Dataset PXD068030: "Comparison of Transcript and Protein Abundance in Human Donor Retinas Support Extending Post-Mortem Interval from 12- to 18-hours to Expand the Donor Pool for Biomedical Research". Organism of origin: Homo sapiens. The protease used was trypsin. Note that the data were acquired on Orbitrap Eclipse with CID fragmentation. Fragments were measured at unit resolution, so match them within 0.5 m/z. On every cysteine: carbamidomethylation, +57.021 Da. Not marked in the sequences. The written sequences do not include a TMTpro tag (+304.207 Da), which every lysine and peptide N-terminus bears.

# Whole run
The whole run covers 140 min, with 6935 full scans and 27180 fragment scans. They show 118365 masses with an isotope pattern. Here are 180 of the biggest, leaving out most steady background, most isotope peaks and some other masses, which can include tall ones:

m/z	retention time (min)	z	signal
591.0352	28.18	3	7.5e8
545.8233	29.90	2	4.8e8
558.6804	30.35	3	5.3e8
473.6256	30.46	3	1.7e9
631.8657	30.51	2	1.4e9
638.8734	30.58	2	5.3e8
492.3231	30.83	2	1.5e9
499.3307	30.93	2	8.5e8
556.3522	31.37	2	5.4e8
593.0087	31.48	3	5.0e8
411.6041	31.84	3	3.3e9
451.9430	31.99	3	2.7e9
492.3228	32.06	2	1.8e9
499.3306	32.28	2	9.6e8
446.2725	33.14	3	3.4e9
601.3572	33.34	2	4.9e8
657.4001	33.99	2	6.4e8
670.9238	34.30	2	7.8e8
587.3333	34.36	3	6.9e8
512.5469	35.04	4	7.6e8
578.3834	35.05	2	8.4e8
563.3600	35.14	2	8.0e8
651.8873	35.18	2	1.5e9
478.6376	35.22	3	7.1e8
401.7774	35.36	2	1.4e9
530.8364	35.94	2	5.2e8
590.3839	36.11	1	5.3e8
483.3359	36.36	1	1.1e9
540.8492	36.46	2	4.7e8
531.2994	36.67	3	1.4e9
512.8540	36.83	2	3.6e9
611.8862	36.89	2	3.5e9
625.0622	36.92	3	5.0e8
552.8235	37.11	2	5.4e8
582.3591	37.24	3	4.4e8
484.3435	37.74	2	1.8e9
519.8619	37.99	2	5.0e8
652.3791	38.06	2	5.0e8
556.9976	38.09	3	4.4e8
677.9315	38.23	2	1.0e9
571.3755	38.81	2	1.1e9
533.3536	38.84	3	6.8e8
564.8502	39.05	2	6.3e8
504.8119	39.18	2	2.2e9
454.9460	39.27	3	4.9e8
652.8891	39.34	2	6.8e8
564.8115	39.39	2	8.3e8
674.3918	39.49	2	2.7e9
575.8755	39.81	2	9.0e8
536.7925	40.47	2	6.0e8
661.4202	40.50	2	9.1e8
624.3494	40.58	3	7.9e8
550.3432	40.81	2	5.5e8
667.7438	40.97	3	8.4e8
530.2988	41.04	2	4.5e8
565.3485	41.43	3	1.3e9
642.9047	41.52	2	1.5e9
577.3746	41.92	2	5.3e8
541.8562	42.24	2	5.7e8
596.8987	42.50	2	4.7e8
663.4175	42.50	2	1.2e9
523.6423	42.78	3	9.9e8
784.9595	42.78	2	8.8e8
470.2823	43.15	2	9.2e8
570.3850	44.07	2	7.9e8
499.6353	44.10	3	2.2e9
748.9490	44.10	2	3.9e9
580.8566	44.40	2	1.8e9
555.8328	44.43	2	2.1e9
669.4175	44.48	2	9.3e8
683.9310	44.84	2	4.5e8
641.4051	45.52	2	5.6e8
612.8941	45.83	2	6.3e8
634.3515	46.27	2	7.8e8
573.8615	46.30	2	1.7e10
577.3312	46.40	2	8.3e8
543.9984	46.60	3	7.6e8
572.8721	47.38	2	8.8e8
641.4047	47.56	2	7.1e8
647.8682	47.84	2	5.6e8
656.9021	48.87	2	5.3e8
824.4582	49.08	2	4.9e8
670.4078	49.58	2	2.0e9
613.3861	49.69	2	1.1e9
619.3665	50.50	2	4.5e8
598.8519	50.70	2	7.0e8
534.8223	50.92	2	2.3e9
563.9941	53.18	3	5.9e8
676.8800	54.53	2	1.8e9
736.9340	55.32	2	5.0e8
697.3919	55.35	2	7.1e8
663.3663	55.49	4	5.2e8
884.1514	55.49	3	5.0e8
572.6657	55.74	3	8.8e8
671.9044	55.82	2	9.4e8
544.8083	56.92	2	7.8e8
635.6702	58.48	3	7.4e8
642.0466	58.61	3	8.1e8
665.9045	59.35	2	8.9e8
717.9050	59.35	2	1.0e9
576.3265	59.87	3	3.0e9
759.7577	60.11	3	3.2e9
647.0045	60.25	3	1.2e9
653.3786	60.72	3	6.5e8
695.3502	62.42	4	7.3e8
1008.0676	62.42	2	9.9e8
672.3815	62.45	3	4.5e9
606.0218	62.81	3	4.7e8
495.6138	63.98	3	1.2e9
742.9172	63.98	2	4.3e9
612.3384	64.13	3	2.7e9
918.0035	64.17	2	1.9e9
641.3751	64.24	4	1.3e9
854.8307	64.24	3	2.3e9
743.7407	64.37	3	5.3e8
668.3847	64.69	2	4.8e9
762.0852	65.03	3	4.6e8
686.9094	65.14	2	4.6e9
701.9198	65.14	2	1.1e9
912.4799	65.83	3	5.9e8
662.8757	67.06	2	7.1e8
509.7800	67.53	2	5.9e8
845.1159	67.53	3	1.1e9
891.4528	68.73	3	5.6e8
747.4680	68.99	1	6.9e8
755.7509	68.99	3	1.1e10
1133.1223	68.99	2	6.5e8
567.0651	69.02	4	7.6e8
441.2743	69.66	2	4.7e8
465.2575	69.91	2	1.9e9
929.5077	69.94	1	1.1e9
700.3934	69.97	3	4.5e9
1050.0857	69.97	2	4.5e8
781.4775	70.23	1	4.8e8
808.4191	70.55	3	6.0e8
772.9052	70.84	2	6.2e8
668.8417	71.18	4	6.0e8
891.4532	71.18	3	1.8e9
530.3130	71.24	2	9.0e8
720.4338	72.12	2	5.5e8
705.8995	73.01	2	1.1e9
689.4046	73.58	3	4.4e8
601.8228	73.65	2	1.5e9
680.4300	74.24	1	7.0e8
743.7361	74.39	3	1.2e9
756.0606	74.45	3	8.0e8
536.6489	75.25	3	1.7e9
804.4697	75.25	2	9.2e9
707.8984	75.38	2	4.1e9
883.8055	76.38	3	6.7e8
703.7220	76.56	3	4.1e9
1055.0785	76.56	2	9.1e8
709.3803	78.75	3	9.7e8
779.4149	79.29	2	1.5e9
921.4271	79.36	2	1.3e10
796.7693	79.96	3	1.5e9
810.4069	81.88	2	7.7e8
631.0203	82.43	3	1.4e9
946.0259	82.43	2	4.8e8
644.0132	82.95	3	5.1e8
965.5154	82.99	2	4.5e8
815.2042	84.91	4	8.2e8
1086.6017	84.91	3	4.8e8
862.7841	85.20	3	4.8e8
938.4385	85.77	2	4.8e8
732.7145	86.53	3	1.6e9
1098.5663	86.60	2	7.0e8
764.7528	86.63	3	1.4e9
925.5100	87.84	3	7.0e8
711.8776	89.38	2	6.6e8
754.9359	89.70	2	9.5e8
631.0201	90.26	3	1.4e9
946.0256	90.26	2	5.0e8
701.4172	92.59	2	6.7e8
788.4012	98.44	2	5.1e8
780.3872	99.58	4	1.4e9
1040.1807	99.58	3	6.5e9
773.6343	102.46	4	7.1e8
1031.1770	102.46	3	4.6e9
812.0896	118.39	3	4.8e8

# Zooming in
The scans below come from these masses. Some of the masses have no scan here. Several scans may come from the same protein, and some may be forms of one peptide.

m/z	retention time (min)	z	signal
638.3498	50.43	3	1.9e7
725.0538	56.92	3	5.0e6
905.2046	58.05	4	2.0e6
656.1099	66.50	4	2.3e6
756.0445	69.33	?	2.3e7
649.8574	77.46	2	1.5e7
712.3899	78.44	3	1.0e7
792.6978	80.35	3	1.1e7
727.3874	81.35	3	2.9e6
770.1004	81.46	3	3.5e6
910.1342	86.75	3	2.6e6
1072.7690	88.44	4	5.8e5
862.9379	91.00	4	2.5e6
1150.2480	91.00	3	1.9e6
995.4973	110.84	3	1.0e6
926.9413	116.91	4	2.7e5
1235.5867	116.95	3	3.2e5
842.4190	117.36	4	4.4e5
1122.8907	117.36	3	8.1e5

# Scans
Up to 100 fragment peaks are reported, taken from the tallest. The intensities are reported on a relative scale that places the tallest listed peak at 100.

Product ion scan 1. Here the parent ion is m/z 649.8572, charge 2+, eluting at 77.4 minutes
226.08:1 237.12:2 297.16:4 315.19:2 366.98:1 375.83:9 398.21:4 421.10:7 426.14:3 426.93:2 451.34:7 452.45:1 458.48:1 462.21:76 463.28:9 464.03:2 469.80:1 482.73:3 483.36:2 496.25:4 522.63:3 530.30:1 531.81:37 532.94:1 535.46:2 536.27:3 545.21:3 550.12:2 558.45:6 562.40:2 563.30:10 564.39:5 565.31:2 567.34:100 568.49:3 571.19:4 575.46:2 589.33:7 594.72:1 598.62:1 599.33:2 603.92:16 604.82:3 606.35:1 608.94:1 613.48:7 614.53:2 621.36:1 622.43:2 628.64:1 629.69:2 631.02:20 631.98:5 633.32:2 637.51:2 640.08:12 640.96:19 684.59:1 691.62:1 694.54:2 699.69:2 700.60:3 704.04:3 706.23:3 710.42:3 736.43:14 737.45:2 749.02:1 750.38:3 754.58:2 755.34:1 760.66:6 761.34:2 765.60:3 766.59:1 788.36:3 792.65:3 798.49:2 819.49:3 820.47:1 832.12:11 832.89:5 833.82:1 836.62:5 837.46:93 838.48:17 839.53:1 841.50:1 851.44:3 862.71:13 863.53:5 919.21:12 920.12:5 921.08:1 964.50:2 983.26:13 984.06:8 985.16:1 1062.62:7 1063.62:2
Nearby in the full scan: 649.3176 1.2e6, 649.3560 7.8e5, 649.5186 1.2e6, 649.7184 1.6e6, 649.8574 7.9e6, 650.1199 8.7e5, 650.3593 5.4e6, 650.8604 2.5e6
Candidates:
- AGGVFTPGAAF 99%
Protein: Saccharopine dehydrogenase-like oxidoreductase (SCCPDH, Q8NBX0)
Identified fragments: {"y5": 462.21, "y5+i": 463.28, "y6-H2O": 545.21, "y6": 563.30, "b4": 589.33, "p-H2O^2": 640.96, "y7": 710.42, "b5": 736.43, "b5+i": 737.45, "b6-H2O": 819.49, "b6-H2O+i": 820.47, "b6": 837.46, "b6+i": 838.48, "b9": 1062.62, "b9+i": 1063.62}

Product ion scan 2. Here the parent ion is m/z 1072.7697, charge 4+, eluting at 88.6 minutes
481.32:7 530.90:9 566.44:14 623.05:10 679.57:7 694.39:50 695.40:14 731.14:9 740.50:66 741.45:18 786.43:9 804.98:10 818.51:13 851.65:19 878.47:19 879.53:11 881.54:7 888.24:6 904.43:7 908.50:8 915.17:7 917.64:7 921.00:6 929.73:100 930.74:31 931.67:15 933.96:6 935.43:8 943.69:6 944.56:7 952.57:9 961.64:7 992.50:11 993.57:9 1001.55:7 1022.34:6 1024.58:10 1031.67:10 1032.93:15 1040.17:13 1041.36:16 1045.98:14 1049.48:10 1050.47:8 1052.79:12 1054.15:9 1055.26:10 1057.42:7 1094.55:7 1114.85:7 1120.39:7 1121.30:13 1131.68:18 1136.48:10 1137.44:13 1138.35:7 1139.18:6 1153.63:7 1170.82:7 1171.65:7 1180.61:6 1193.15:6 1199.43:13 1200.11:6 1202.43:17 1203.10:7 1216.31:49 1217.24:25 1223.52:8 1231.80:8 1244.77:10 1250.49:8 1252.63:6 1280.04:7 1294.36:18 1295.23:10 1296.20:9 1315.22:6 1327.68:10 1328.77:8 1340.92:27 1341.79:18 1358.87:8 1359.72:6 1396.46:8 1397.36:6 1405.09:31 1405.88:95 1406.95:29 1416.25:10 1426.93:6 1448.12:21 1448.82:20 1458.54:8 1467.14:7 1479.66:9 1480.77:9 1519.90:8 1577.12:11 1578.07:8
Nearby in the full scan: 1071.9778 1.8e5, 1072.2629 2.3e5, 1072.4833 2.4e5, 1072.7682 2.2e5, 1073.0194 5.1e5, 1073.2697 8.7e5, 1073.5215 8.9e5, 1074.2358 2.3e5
Candidates:
- NDINEAVALLTNERPGLDYGGYEPMDSGGGPSPGPGGGPR 99%
Protein: Ubiquitin carboxyl-terminal hydrolase 24 (USP24, Q9UPU5)
Identified fragments: {"y8": 694.39, "y8+i": 695.40, "y17^2": 740.50, "y18^2": 804.98, "y10": 878.47, "y10+i": 879.53, "y20^2": 915.17, "b14^2": 929.73, "y11": 935.43, "b6": 961.64, "y12": 992.50, "y12+i": 993.57, "y13": 1049.48, "y13+i": 1050.47, "b8": 1131.68, "y14": 1136.48, "b19^2": 1202.43, "y26^2": 1216.31, "b9": 1244.77, "y27^2": 1294.36, "b22^2": 1340.92, "y28^2": 1358.87, "b23^2": 1405.09, "y17": 1479.66, "y17+i": 1480.77, "b26^2": 1577.12}

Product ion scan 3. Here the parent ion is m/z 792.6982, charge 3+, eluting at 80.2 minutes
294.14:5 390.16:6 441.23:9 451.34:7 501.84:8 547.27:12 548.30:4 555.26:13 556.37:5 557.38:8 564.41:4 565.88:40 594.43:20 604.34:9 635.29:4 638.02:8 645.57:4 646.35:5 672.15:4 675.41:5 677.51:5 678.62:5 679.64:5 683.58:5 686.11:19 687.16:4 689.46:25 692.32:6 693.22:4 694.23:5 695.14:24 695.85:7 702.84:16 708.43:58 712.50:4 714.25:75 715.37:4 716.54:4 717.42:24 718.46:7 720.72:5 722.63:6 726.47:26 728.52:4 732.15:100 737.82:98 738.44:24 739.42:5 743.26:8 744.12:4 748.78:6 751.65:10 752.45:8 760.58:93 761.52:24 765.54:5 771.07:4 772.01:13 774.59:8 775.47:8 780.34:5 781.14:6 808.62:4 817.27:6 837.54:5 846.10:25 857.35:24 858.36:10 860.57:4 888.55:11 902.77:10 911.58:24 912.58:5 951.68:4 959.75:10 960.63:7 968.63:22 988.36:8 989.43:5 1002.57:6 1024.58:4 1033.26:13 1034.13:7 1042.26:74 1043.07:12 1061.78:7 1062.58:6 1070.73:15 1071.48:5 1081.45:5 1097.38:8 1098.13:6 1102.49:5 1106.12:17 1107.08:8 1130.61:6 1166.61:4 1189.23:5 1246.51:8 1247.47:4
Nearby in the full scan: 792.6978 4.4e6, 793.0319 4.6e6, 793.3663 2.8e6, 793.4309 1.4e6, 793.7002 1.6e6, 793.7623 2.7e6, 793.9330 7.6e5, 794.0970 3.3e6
Candidates: unknown

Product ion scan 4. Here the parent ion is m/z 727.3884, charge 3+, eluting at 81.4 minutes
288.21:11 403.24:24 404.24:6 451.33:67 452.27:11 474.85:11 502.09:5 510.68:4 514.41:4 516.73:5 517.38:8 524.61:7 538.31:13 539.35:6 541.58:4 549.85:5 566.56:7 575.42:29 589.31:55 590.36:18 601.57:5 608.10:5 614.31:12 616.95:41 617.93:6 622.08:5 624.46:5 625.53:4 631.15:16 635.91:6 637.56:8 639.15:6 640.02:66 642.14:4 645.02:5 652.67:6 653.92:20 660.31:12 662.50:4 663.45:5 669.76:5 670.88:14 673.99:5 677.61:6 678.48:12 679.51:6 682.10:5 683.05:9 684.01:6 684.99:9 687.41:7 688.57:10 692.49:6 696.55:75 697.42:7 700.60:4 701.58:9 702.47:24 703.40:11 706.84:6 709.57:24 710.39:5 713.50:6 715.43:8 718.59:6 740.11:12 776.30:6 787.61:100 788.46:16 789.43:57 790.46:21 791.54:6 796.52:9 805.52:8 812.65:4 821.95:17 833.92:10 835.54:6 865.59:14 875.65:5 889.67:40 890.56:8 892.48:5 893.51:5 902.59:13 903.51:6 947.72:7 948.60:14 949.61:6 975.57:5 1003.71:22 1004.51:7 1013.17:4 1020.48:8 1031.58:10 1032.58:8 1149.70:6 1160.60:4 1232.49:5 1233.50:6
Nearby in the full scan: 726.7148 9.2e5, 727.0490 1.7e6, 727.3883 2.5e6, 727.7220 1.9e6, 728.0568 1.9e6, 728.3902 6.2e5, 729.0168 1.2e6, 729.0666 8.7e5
Candidates:
- VLNSSSQEEISIWDIR 99%
Protein: Trafficking protein particle complex subunit 14 (TRAPPC14, Q8WVR3)
Identified fragments: {"y2": 288.21, "y3": 403.24, "b2": 517.38, "b8^2": 575.42, "y4": 589.31, "y4+i": 590.36, "b3-NH3": 614.31, "b9^2": 640.02, "y10^2": 645.02, "y11^2": 688.57, "b10^2": 696.55, "y5": 702.47, "y5+i": 703.40, "b4": 718.59, "b11^2": 740.11, "b12-H2O^2": 787.61, "y6": 789.43, "y6+i": 790.46, "b12^2": 796.52, "b5": 805.52, "b13^2": 889.67, "b6": 892.48, "y7": 902.59, "y7+i": 903.51, "b15^2": 1003.71, "b7": 1020.48, "y8": 1031.58, "y8+i": 1032.58, "b8": 1149.70, "y9": 1160.60}

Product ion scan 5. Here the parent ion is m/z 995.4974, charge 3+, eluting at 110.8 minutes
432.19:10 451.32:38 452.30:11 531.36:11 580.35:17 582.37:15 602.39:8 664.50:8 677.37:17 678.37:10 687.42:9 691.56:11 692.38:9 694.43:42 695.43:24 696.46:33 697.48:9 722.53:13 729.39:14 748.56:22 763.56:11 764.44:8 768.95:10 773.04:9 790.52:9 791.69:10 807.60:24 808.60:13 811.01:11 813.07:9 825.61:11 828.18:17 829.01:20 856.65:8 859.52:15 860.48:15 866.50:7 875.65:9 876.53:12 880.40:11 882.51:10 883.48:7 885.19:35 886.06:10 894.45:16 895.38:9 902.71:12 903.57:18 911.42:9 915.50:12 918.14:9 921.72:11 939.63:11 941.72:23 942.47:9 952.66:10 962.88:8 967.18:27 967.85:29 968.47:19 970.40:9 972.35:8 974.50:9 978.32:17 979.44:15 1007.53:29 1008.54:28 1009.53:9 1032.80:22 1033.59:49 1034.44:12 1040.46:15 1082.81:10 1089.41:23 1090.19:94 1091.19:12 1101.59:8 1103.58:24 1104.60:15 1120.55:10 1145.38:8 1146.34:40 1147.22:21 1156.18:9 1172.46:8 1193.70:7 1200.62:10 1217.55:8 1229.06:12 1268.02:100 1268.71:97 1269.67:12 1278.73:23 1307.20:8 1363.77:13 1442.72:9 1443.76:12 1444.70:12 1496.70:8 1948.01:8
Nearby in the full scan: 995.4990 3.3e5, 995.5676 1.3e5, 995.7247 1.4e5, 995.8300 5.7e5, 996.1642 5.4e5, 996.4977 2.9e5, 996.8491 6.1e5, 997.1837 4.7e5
Candidates:
- VFLDDLPEDFSDALDEYNMK 90%
Protein: Probable ATP-dependent RNA helicase DDX60 (DDX60, Q8IY21)
Identified fragments: {"y1": 451.32, "y1+i": 452.30, "y2": 582.37, "b3": 664.50, "y3": 696.46, "y3+i": 697.48, "b10^2": 748.56, "y4": 859.52, "a5": 866.50, "y12^2 or b5-H2O": 876.53, "b13^2": 885.19, "b5": 894.45, "b5+i": 895.38, "b14^2": 941.72, "b6": 1007.53, "y6 or y16^2": 1103.58, "b17^2": 1145.38, "y18^2": 1217.55, "b19^2": 1268.02}

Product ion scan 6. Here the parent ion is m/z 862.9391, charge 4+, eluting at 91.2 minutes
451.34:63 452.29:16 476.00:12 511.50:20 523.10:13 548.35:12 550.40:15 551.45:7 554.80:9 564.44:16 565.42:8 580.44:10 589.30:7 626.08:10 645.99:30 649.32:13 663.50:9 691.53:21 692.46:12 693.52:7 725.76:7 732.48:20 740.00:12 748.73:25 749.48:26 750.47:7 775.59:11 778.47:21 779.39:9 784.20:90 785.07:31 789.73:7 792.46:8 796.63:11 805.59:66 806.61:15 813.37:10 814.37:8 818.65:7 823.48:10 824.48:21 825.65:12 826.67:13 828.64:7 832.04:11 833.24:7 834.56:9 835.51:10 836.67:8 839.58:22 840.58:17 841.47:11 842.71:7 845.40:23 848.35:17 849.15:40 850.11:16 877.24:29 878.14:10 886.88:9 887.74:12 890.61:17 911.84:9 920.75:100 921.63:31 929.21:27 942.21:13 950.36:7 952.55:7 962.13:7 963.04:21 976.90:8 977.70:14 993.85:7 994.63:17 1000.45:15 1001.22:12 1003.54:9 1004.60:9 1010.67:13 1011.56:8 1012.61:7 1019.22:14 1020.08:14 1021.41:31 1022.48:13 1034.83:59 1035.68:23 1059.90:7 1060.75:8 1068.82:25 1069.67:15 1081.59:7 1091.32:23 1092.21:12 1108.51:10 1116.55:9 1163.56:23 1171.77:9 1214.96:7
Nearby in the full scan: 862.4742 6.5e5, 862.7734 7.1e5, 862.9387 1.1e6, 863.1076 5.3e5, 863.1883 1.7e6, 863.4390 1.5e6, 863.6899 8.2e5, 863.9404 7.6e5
Candidates:
- ACIEN[Deamidated]GASCIDISGEPQFLELM[Oxidation]QLK 90%
Protein: Saccharopine dehydrogenase-like oxidoreductase (SCCPDH, Q8NBX0)
Identified fragments: {"y1": 451.34, "y1+i": 452.29, "y2": 564.44, "y2+i": 565.42, "b3": 649.32, "b4": 778.47, "b4+i": 779.39, "y10^2": 784.20, "b12^2": 805.59, "y4": 839.58, "b13^2": 849.15, "y13^2": 920.75, "b15^2": 942.21, "b6": 950.36, "y5": 952.55, "b7-H2O": 1003.54, "b7": 1021.41, "b7+i": 1022.48, "y15^2": 1034.83, "y6": 1081.59, "y16^2": 1091.32, "b8": 1108.51, "y18^2": 1214.96}

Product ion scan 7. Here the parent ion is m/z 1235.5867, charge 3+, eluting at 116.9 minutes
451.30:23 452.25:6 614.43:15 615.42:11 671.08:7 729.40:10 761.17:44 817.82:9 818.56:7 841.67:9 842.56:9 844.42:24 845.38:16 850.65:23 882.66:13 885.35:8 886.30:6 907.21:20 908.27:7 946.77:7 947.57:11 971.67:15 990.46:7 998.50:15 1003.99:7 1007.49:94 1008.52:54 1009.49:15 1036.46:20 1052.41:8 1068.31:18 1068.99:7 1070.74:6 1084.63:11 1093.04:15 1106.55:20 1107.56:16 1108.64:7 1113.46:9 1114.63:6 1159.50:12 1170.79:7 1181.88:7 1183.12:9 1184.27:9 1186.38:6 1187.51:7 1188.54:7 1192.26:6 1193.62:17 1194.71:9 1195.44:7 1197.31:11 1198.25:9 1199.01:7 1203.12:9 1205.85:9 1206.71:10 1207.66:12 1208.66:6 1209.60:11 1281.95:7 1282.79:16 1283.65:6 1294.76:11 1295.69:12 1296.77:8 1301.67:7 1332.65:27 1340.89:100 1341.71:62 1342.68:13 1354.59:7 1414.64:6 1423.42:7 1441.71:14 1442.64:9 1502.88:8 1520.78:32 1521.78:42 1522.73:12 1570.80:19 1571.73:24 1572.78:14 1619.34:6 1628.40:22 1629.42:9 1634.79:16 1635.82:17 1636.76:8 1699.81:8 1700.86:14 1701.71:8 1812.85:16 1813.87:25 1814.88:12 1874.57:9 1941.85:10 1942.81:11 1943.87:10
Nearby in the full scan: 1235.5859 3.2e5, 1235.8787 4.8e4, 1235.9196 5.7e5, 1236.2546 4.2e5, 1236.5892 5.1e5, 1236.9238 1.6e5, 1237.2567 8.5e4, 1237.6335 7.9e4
Candidates:
- WCSFLDNLTEELEENPESTVYDDYK 99%
Protein: Nucleolar protein 10 (NOL10, Q9BSC4)
Identified fragments: {"y1": 451.30, "y1+i": 452.25, "y2": 614.43, "y3": 729.40, "y10^2": 761.17, "y4": 844.42, "y4+i": 845.38, "y12^2": 882.66, "b4": 885.35, "b12^2": 907.21, "b13^2": 971.67, "y5-NH3": 990.46, "b5": 998.50, "y5": 1007.49, "y5+i": 1008.52, "b14^2": 1036.46, "y15^2": 1068.31, "b15^2": 1093.04, "y6": 1106.55, "y6+i": 1107.56, "b6": 1113.46, "b6+i": 1114.63, "y17^2": 1183.12, "y7": 1207.66, "y7+i": 1208.66, "b7-H2O": 1209.60, "y8": 1294.76, "b20-H2O^2": 1340.89, "y20^2": 1354.59, "b9": 1441.71, "b9+i": 1442.64, "y10": 1520.78, "b10": 1570.80, "y11": 1634.79, "y11+i": 1635.82, "b11": 1699.81, "b12": 1812.85, "b13": 1941.85, "b13+i": 1942.81}

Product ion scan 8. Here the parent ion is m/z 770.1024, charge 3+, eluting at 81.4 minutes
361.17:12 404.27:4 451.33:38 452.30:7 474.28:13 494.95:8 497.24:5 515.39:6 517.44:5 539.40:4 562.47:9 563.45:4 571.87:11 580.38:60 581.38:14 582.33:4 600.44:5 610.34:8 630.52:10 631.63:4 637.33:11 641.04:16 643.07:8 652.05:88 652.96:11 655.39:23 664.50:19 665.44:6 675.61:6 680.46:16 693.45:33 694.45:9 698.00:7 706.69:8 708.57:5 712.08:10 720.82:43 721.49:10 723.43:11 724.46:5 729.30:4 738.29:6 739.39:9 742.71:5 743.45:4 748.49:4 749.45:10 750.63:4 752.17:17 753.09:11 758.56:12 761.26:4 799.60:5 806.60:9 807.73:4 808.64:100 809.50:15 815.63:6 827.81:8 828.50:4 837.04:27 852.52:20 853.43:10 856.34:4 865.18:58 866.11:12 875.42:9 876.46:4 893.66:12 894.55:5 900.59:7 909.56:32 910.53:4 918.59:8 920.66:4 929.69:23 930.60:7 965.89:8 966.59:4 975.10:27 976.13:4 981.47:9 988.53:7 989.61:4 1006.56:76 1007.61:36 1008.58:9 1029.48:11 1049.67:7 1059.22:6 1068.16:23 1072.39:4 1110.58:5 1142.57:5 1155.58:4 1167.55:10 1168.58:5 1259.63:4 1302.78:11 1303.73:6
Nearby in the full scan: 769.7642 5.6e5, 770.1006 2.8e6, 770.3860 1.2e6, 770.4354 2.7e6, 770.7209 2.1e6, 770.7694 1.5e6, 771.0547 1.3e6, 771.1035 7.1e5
Candidates:
- DIDTGSIPGVDQLIEK 99%
Protein: Cingulin-like protein 1 (CGNL1, Q0VF96)
Identified fragments: {"y1": 451.33, "y1+i": 452.30, "b2-H2O": 515.39, "b9-H2O^2": 571.87, "y2": 580.38, "y2+i": 581.38, "b10^2": 630.52, "y9-H2O^2": 643.07, "y9^2": 652.05, "y3": 693.45, "y3+i": 694.45, "y10^2": 708.57, "b4": 749.45, "b4+i": 750.63, "y11^2 or b12^2": 752.17, "y4": 806.60, "y4+i": 807.73, "b13^2": 808.64, "b14^2": 865.18, "b6-H2O": 875.42, "b6-H2O+i": 876.46, "b15^2": 929.69, "b7-H2O": 988.53, "b7-H2O+i": 989.61, "b7": 1006.56, "b7+i": 1007.61, "y6": 1049.67, "b10": 1259.63, "y9": 1302.78, "y9+i": 1303.73}

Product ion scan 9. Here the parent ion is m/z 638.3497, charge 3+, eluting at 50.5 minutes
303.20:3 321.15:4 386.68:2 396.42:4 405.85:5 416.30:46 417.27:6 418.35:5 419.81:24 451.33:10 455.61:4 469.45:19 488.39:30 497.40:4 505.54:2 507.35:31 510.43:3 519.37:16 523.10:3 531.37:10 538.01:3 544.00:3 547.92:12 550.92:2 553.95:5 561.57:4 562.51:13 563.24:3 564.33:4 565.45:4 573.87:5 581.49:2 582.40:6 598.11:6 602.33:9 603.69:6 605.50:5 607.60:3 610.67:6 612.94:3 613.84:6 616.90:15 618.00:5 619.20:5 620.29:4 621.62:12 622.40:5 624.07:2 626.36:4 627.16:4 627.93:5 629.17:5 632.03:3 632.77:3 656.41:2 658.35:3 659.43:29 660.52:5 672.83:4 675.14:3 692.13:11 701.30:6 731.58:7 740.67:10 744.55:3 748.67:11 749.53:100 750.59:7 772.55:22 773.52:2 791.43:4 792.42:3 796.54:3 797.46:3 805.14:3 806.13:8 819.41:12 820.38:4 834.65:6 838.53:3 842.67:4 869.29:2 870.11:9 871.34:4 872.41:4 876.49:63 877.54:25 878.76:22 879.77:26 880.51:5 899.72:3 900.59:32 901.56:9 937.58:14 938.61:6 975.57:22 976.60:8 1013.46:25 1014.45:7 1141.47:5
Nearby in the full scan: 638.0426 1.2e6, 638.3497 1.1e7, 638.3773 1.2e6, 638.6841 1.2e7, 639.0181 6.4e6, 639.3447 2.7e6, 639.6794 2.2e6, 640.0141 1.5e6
Candidates:
- LIAGIQHGCQDIGAR 99%
Protein: Inosine-5'-monophosphate dehydrogenase 1 (IMPDH1, P20839)
Identified fragments: {"y3": 303.20, "y4": 416.30, "y4+i": 417.27, "y9^2": 507.35, "b7^2": 519.37, "b2 or y5": 531.37, "b8^2": 547.92, "y10-H2O^2": 562.51, "b3": 602.33, "b4 or y6": 659.43, "b10^2 or y13^2": 692.13, "y14^2": 748.67, "b11^2": 749.53, "b5": 772.55, "b5+i": 773.52, "y7": 819.41, "y7+i": 820.38, "b14^2": 870.11, "y8": 876.49, "y8+i": 877.54, "b6": 900.59, "b6+i": 901.56, "y9": 1013.46, "y9+i": 1014.45, "y10": 1141.47}

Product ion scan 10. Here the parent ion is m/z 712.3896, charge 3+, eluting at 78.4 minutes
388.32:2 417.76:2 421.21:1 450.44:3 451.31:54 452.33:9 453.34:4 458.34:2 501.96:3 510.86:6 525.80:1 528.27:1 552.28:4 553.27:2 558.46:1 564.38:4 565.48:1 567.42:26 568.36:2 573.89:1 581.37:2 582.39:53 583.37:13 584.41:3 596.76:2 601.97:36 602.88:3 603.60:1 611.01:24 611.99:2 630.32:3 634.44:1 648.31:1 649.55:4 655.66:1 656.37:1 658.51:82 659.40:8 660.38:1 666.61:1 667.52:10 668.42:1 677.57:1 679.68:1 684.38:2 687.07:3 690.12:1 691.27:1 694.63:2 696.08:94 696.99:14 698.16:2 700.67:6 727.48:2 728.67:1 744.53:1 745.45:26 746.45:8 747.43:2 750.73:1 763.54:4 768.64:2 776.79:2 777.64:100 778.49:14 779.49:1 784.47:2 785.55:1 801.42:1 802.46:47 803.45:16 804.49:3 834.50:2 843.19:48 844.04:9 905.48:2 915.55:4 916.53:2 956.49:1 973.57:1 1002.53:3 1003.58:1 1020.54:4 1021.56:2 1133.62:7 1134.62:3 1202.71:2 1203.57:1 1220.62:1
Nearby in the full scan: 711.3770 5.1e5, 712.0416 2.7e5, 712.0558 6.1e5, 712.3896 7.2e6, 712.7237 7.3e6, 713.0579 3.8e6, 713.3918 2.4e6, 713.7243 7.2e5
Candidates:
- TVEEAADLSLGYMK 99%
Protein: Isoaspartyl peptidase/L-asparaginase (ASRGL1, Q7L266)
Identified fragments: {"y1": 451.31, "y1+i": 452.33, "b7^2": 510.86, "y2-H2O": 564.38, "y2-H2O+i": 565.48, "b8^2": 567.42, "y2": 582.39, "y2+i": 583.37, "b9-H2O^2": 601.97, "b9^2": 611.01, "b10-H2O^2": 658.51, "b10^2": 667.52, "b11^2": 696.08, "y3": 745.45, "y3+i": 746.45, "b4": 763.54, "b12^2": 777.64, "y4-H2O": 784.47, "y4": 802.46, "y4+i": 803.45, "b5": 834.50, "b13^2": 843.19, "y5": 915.55, "y5+i": 916.53, "b7": 1020.54, "b7+i": 1021.56, "b8": 1133.62, "b8+i": 1134.62}

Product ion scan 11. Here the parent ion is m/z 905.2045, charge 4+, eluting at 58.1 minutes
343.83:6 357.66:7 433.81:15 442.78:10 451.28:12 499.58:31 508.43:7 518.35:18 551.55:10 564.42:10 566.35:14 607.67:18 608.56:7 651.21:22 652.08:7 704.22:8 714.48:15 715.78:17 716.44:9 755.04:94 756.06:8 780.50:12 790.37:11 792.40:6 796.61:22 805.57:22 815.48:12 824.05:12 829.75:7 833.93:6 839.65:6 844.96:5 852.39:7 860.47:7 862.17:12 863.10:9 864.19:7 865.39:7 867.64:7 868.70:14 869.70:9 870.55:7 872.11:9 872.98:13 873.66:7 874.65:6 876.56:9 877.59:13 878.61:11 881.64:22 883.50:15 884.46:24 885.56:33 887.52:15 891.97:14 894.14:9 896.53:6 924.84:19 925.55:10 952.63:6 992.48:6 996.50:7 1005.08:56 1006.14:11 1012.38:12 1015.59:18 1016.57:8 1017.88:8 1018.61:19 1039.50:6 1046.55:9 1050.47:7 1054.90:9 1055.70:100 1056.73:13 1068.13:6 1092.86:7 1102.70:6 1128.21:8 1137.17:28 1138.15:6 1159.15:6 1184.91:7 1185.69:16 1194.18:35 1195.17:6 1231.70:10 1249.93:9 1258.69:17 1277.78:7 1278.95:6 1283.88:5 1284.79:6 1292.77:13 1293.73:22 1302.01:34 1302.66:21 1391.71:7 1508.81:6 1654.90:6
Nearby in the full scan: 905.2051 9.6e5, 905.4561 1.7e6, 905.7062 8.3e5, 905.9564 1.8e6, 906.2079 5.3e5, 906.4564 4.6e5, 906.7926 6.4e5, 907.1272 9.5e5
Candidates:
- VNPVTSLSENYTCSDSEESSEKDK 99%
Protein: cGMP-inhibited 3',5'-cyclic phosphodiesterase 3A (PDE3A, Q14432)
Identified fragments: {"y1": 451.28, "b2": 518.35, "y4^2": 564.42, "y2": 566.35, "y13^3": 704.22, "b4": 714.48, "b11^2": 755.04, "y8^2": 780.50, "b12-H2O^2 or y15^3": 796.61, "b12^2": 805.57, "b5": 815.48, "y9^2": 824.05, "y17^3": 868.70, "b13-H2O^2": 876.56, "y10^2": 881.64, "b6-H2O": 884.46, "b13^2": 885.56, "y12^2": 1005.08, "b7": 1015.59, "b7+i": 1016.57, "y13^2": 1055.70, "b8": 1102.70, "y14-H2O^2": 1128.21, "y14^2": 1137.17, "b18^2": 1159.15, "y15^2": 1194.18, "b9": 1231.70, "y16^2": 1258.69, "y6-H2O": 1283.88, "y6-NH3": 1284.79, "y17^2 or y6": 1302.01, "b11": 1508.81}

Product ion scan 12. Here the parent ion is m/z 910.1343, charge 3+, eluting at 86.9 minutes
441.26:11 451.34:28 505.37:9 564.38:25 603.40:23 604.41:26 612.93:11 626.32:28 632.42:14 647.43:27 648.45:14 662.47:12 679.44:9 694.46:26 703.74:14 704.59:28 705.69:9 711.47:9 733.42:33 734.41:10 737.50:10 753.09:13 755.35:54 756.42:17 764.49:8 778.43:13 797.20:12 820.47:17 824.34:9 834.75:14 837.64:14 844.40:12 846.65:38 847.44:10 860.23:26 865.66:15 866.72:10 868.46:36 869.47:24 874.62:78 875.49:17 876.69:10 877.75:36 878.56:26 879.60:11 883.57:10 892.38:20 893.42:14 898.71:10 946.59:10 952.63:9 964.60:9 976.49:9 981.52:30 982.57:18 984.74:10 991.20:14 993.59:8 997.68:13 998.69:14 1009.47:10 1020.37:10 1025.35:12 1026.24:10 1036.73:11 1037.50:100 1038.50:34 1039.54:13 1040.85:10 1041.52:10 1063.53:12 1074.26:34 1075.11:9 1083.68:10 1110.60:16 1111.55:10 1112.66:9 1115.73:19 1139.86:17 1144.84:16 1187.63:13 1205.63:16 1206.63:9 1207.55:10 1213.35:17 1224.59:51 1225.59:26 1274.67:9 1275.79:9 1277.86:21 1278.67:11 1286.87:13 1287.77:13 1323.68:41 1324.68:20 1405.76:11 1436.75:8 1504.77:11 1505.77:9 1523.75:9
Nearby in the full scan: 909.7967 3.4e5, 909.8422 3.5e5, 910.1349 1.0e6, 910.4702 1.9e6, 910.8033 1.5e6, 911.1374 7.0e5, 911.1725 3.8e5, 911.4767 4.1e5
Candidates:
- SLVESGCPASIVNELIENAHER 99%
Protein: E3 ubiquitin-protein ligase NRDP1 (RNF41, Q9H4P4)
Identified fragments: {"y3": 441.26, "b2": 505.37, "b3": 604.41, "y5": 626.32, "y11^2": 662.47, "b4": 733.42, "b4+i": 734.41, "b12^2": 753.09, "y6": 755.35, "y6+i": 756.42, "b5": 820.47, "y15^2": 846.65, "y7": 868.46, "y7+i": 869.47, "b14^2": 874.62, "y8": 981.52, "y8+i": 982.57, "y18^2": 998.69, "b7": 1037.50, "b7+i": 1038.50, "y9": 1110.60, "y9+i": 1111.55, "b19^2": 1144.84, "b9-H2O": 1187.63, "b9": 1205.63, "y10-NH3": 1207.55, "b20^2": 1213.35, "y10": 1224.59, "y10+i": 1225.59, "b10-H2O": 1274.67, "b10-H2O+i": 1275.79, "b21^2": 1277.86, "y11": 1323.68, "y11+i": 1324.68, "b11": 1405.76, "y12": 1436.75, "b12": 1504.77, "b12+i": 1505.77, "y13": 1523.75}

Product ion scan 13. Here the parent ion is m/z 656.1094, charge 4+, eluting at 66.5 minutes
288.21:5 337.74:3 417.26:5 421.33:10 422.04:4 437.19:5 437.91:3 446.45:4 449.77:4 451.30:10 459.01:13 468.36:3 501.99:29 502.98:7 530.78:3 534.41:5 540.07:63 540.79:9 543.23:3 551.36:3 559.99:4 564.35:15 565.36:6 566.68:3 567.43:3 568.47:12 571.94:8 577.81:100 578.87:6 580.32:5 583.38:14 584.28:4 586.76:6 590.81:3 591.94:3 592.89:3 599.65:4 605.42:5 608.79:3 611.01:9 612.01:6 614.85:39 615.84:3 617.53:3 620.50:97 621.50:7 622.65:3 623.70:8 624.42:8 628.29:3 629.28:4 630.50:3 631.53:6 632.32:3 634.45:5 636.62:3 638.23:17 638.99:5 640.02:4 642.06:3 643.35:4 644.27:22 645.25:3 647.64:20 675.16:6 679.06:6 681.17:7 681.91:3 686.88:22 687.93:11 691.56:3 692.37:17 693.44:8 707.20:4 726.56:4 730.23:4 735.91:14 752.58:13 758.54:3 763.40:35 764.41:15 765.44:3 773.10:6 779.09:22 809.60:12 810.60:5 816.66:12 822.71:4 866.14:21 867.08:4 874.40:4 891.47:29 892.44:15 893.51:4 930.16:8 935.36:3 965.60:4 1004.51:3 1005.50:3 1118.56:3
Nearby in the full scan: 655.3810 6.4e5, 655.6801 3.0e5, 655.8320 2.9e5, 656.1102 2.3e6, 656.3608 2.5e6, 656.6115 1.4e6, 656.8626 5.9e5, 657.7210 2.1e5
Candidates:
- EHKEEIENLQAQFELR 99%
Protein: Formin-1 (FMN1, Q68DA7)
Identified fragments: {"y2": 288.21, "y3": 417.26, "b8^3": 540.07, "y4": 564.35, "y4+i": 565.36, "b9^3": 577.81, "b10^3": 620.50, "b11^3": 644.27, "b12^3": 686.88, "y5": 692.37, "y5+i": 693.44, "b13^3": 735.91, "b7^2": 752.58, "y6": 763.40, "y6+i": 764.41, "b14^3": 779.09, "b8^2": 809.60, "b15^3": 816.66, "b9^2": 866.14, "y7": 891.47, "y7+i": 892.44, "b10^2": 930.16, "y8": 1004.51, "y9": 1118.56}

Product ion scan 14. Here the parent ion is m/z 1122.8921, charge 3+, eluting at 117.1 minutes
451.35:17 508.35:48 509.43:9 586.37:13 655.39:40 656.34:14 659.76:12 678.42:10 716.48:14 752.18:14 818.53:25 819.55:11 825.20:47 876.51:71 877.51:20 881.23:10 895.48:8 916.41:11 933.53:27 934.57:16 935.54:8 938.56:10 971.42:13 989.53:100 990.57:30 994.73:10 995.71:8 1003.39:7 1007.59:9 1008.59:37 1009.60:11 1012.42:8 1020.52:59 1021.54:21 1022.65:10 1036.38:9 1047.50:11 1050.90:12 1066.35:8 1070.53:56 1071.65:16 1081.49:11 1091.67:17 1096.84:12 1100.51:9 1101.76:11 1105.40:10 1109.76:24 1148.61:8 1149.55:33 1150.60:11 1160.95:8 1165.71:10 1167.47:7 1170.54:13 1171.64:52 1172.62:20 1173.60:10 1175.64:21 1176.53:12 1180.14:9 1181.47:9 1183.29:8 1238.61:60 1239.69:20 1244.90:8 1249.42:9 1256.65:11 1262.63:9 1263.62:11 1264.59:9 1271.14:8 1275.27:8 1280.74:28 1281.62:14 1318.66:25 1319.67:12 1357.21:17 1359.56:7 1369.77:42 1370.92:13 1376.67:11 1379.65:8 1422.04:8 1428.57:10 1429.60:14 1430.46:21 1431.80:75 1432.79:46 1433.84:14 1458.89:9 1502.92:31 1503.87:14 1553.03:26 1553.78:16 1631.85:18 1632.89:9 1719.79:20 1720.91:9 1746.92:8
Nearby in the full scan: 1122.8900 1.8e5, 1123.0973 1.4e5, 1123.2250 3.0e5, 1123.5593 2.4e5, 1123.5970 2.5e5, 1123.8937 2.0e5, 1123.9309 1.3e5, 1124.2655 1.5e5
Candidates:
- FIDNTLYFIAEDDENLESDYFGK 99%
Protein: Interleukin-18 (IL18, Q14116)
Identified fragments: {"y1": 451.35, "y2": 508.35, "y2+i": 509.43, "y3": 655.39, "y3+i": 656.34, "y4": 818.53, "y4+i": 819.55, "b5": 895.48, "y5": 933.53, "y5+i": 934.57, "y6-NH3": 1003.39, "b6": 1008.59, "b6+i": 1009.60, "y6": 1020.52, "y6+i": 1021.54, "b16-H2O^2": 1100.51, "b16^2": 1109.76, "y7": 1149.55, "y7+i": 1150.60, "b7": 1171.64, "b7+i": 1172.62, "y17^2": 1180.14, "y8": 1262.63, "b19^2": 1275.27, "b8": 1318.66, "b8+i": 1319.67, "y9-NH3": 1359.56, "y9": 1376.67, "b21^2": 1430.46, "b9": 1431.80, "b9+i": 1432.79, "b22^2": 1458.89, "b10": 1502.92, "b10+i": 1503.87, "b11": 1631.85, "b11+i": 1632.89, "b12": 1746.92}

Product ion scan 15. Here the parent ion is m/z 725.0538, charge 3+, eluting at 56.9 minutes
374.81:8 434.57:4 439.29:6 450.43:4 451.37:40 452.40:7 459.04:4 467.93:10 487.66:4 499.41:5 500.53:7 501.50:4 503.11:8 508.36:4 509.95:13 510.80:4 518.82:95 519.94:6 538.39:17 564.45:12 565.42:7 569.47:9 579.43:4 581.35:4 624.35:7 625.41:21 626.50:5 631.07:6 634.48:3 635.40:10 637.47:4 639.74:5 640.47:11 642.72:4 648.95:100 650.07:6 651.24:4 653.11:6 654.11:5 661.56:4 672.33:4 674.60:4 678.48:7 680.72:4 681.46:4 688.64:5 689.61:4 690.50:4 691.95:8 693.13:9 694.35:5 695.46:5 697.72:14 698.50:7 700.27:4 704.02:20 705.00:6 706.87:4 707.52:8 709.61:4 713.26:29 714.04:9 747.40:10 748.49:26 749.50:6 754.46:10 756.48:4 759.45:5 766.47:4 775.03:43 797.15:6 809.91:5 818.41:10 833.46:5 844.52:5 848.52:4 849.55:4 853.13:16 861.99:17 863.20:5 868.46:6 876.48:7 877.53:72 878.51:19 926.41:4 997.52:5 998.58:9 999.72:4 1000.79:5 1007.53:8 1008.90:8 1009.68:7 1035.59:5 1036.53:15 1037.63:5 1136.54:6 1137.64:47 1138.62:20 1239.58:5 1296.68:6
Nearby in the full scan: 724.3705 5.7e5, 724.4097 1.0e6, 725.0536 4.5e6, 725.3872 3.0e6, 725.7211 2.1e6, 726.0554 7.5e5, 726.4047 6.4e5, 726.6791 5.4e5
Candidates:
- MQALEPYPANESSK 99%
Protein: mRNA cap guanine-N(7) methyltransferase (RNMT, O43148)
Identified fragments: {"b4^2": 374.81, "y1": 451.37, "y1+i": 452.40, "y7-H2O^2": 509.95, "y7^2": 518.82, "y2": 538.39, "b2": 564.45, "b7^2": 569.47, "y3": 625.41, "y3+i": 626.50, "b3": 635.40, "y9^2": 648.95, "y10^2": 713.26, "b4": 748.49, "b4+i": 749.50, "y4": 754.46, "b11^2": 775.03, "b12^2": 818.41, "b13-H2O^2": 853.13, "b13^2": 861.99, "y5": 868.46, "b5": 877.53, "b5+i": 878.51, "y7": 1036.53, "y7+i": 1037.63, "b7": 1137.64, "b7+i": 1138.62, "y9": 1296.68}

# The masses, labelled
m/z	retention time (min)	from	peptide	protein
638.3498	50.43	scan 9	LIAGIQHGCQDIGAR	IMPDH1
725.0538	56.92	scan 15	MQALEPYPANESSK	RNMT
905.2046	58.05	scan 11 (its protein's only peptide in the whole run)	VNPVTSLSENYTCSDSEESSEKDK	PDE3A (rests on one peptide)
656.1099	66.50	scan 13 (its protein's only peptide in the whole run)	EHKEEIENLQAQFELR	FMN1 (rests on one peptide)
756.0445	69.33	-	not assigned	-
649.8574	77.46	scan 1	AGGVFTPGAAF	SCCPDH
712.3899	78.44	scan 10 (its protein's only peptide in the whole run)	TVEEAADLSLGYMK	ASRGL1 (rests on one peptide)
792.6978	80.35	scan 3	not assigned	-
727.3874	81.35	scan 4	VLNSSSQEEISIWDIR	TRAPPC14
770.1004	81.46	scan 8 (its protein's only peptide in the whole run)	DIDTGSIPGVDQLIEK	CGNL1 (rests on one peptide)
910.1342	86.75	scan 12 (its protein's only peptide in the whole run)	SLVESGCPASIVNELIENAHER	RNF41 (rests on one peptide)
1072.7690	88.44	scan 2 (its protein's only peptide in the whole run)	NDINEAVALLTNERPGLDYGGYEPMDSGGGPSPGPGGGPR	USP24 (rests on one peptide)
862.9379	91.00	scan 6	ACIEN[Deamidated]GASCIDISGEPQFLELM[Oxidation]QLK	SCCPDH
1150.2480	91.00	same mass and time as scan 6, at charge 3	ACIEN[Deamidated]GASCIDISGEPQFLELM[Oxidation]QLK	SCCPDH
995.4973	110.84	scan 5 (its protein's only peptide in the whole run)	VFLDDLPEDFSDALDEYNMK	DDX60 (rests on one peptide)
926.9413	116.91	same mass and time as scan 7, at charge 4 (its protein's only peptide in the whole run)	WCSFLDNLTEELEENPESTVYDDYK	NOL10 (rests on one peptide)
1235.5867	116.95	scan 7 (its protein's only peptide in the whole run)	WCSFLDNLTEELEENPESTVYDDYK	NOL10 (rests on one peptide)
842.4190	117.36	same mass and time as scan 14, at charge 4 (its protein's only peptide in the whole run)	FIDNTLYFIAEDDENLESDYFGK	IL18 (rests on one peptide)
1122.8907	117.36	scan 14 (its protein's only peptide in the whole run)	FIDNTLYFIAEDDENLESDYFGK	IL18 (rests on one peptide)

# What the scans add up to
- Scans 1 and 6: 2 peptides of Saccharopine dehydrogenase-like oxidoreductase (SCCPDH, Q8NBX0). These scans cover residues 112-136 and 395-405 of its 429 residues.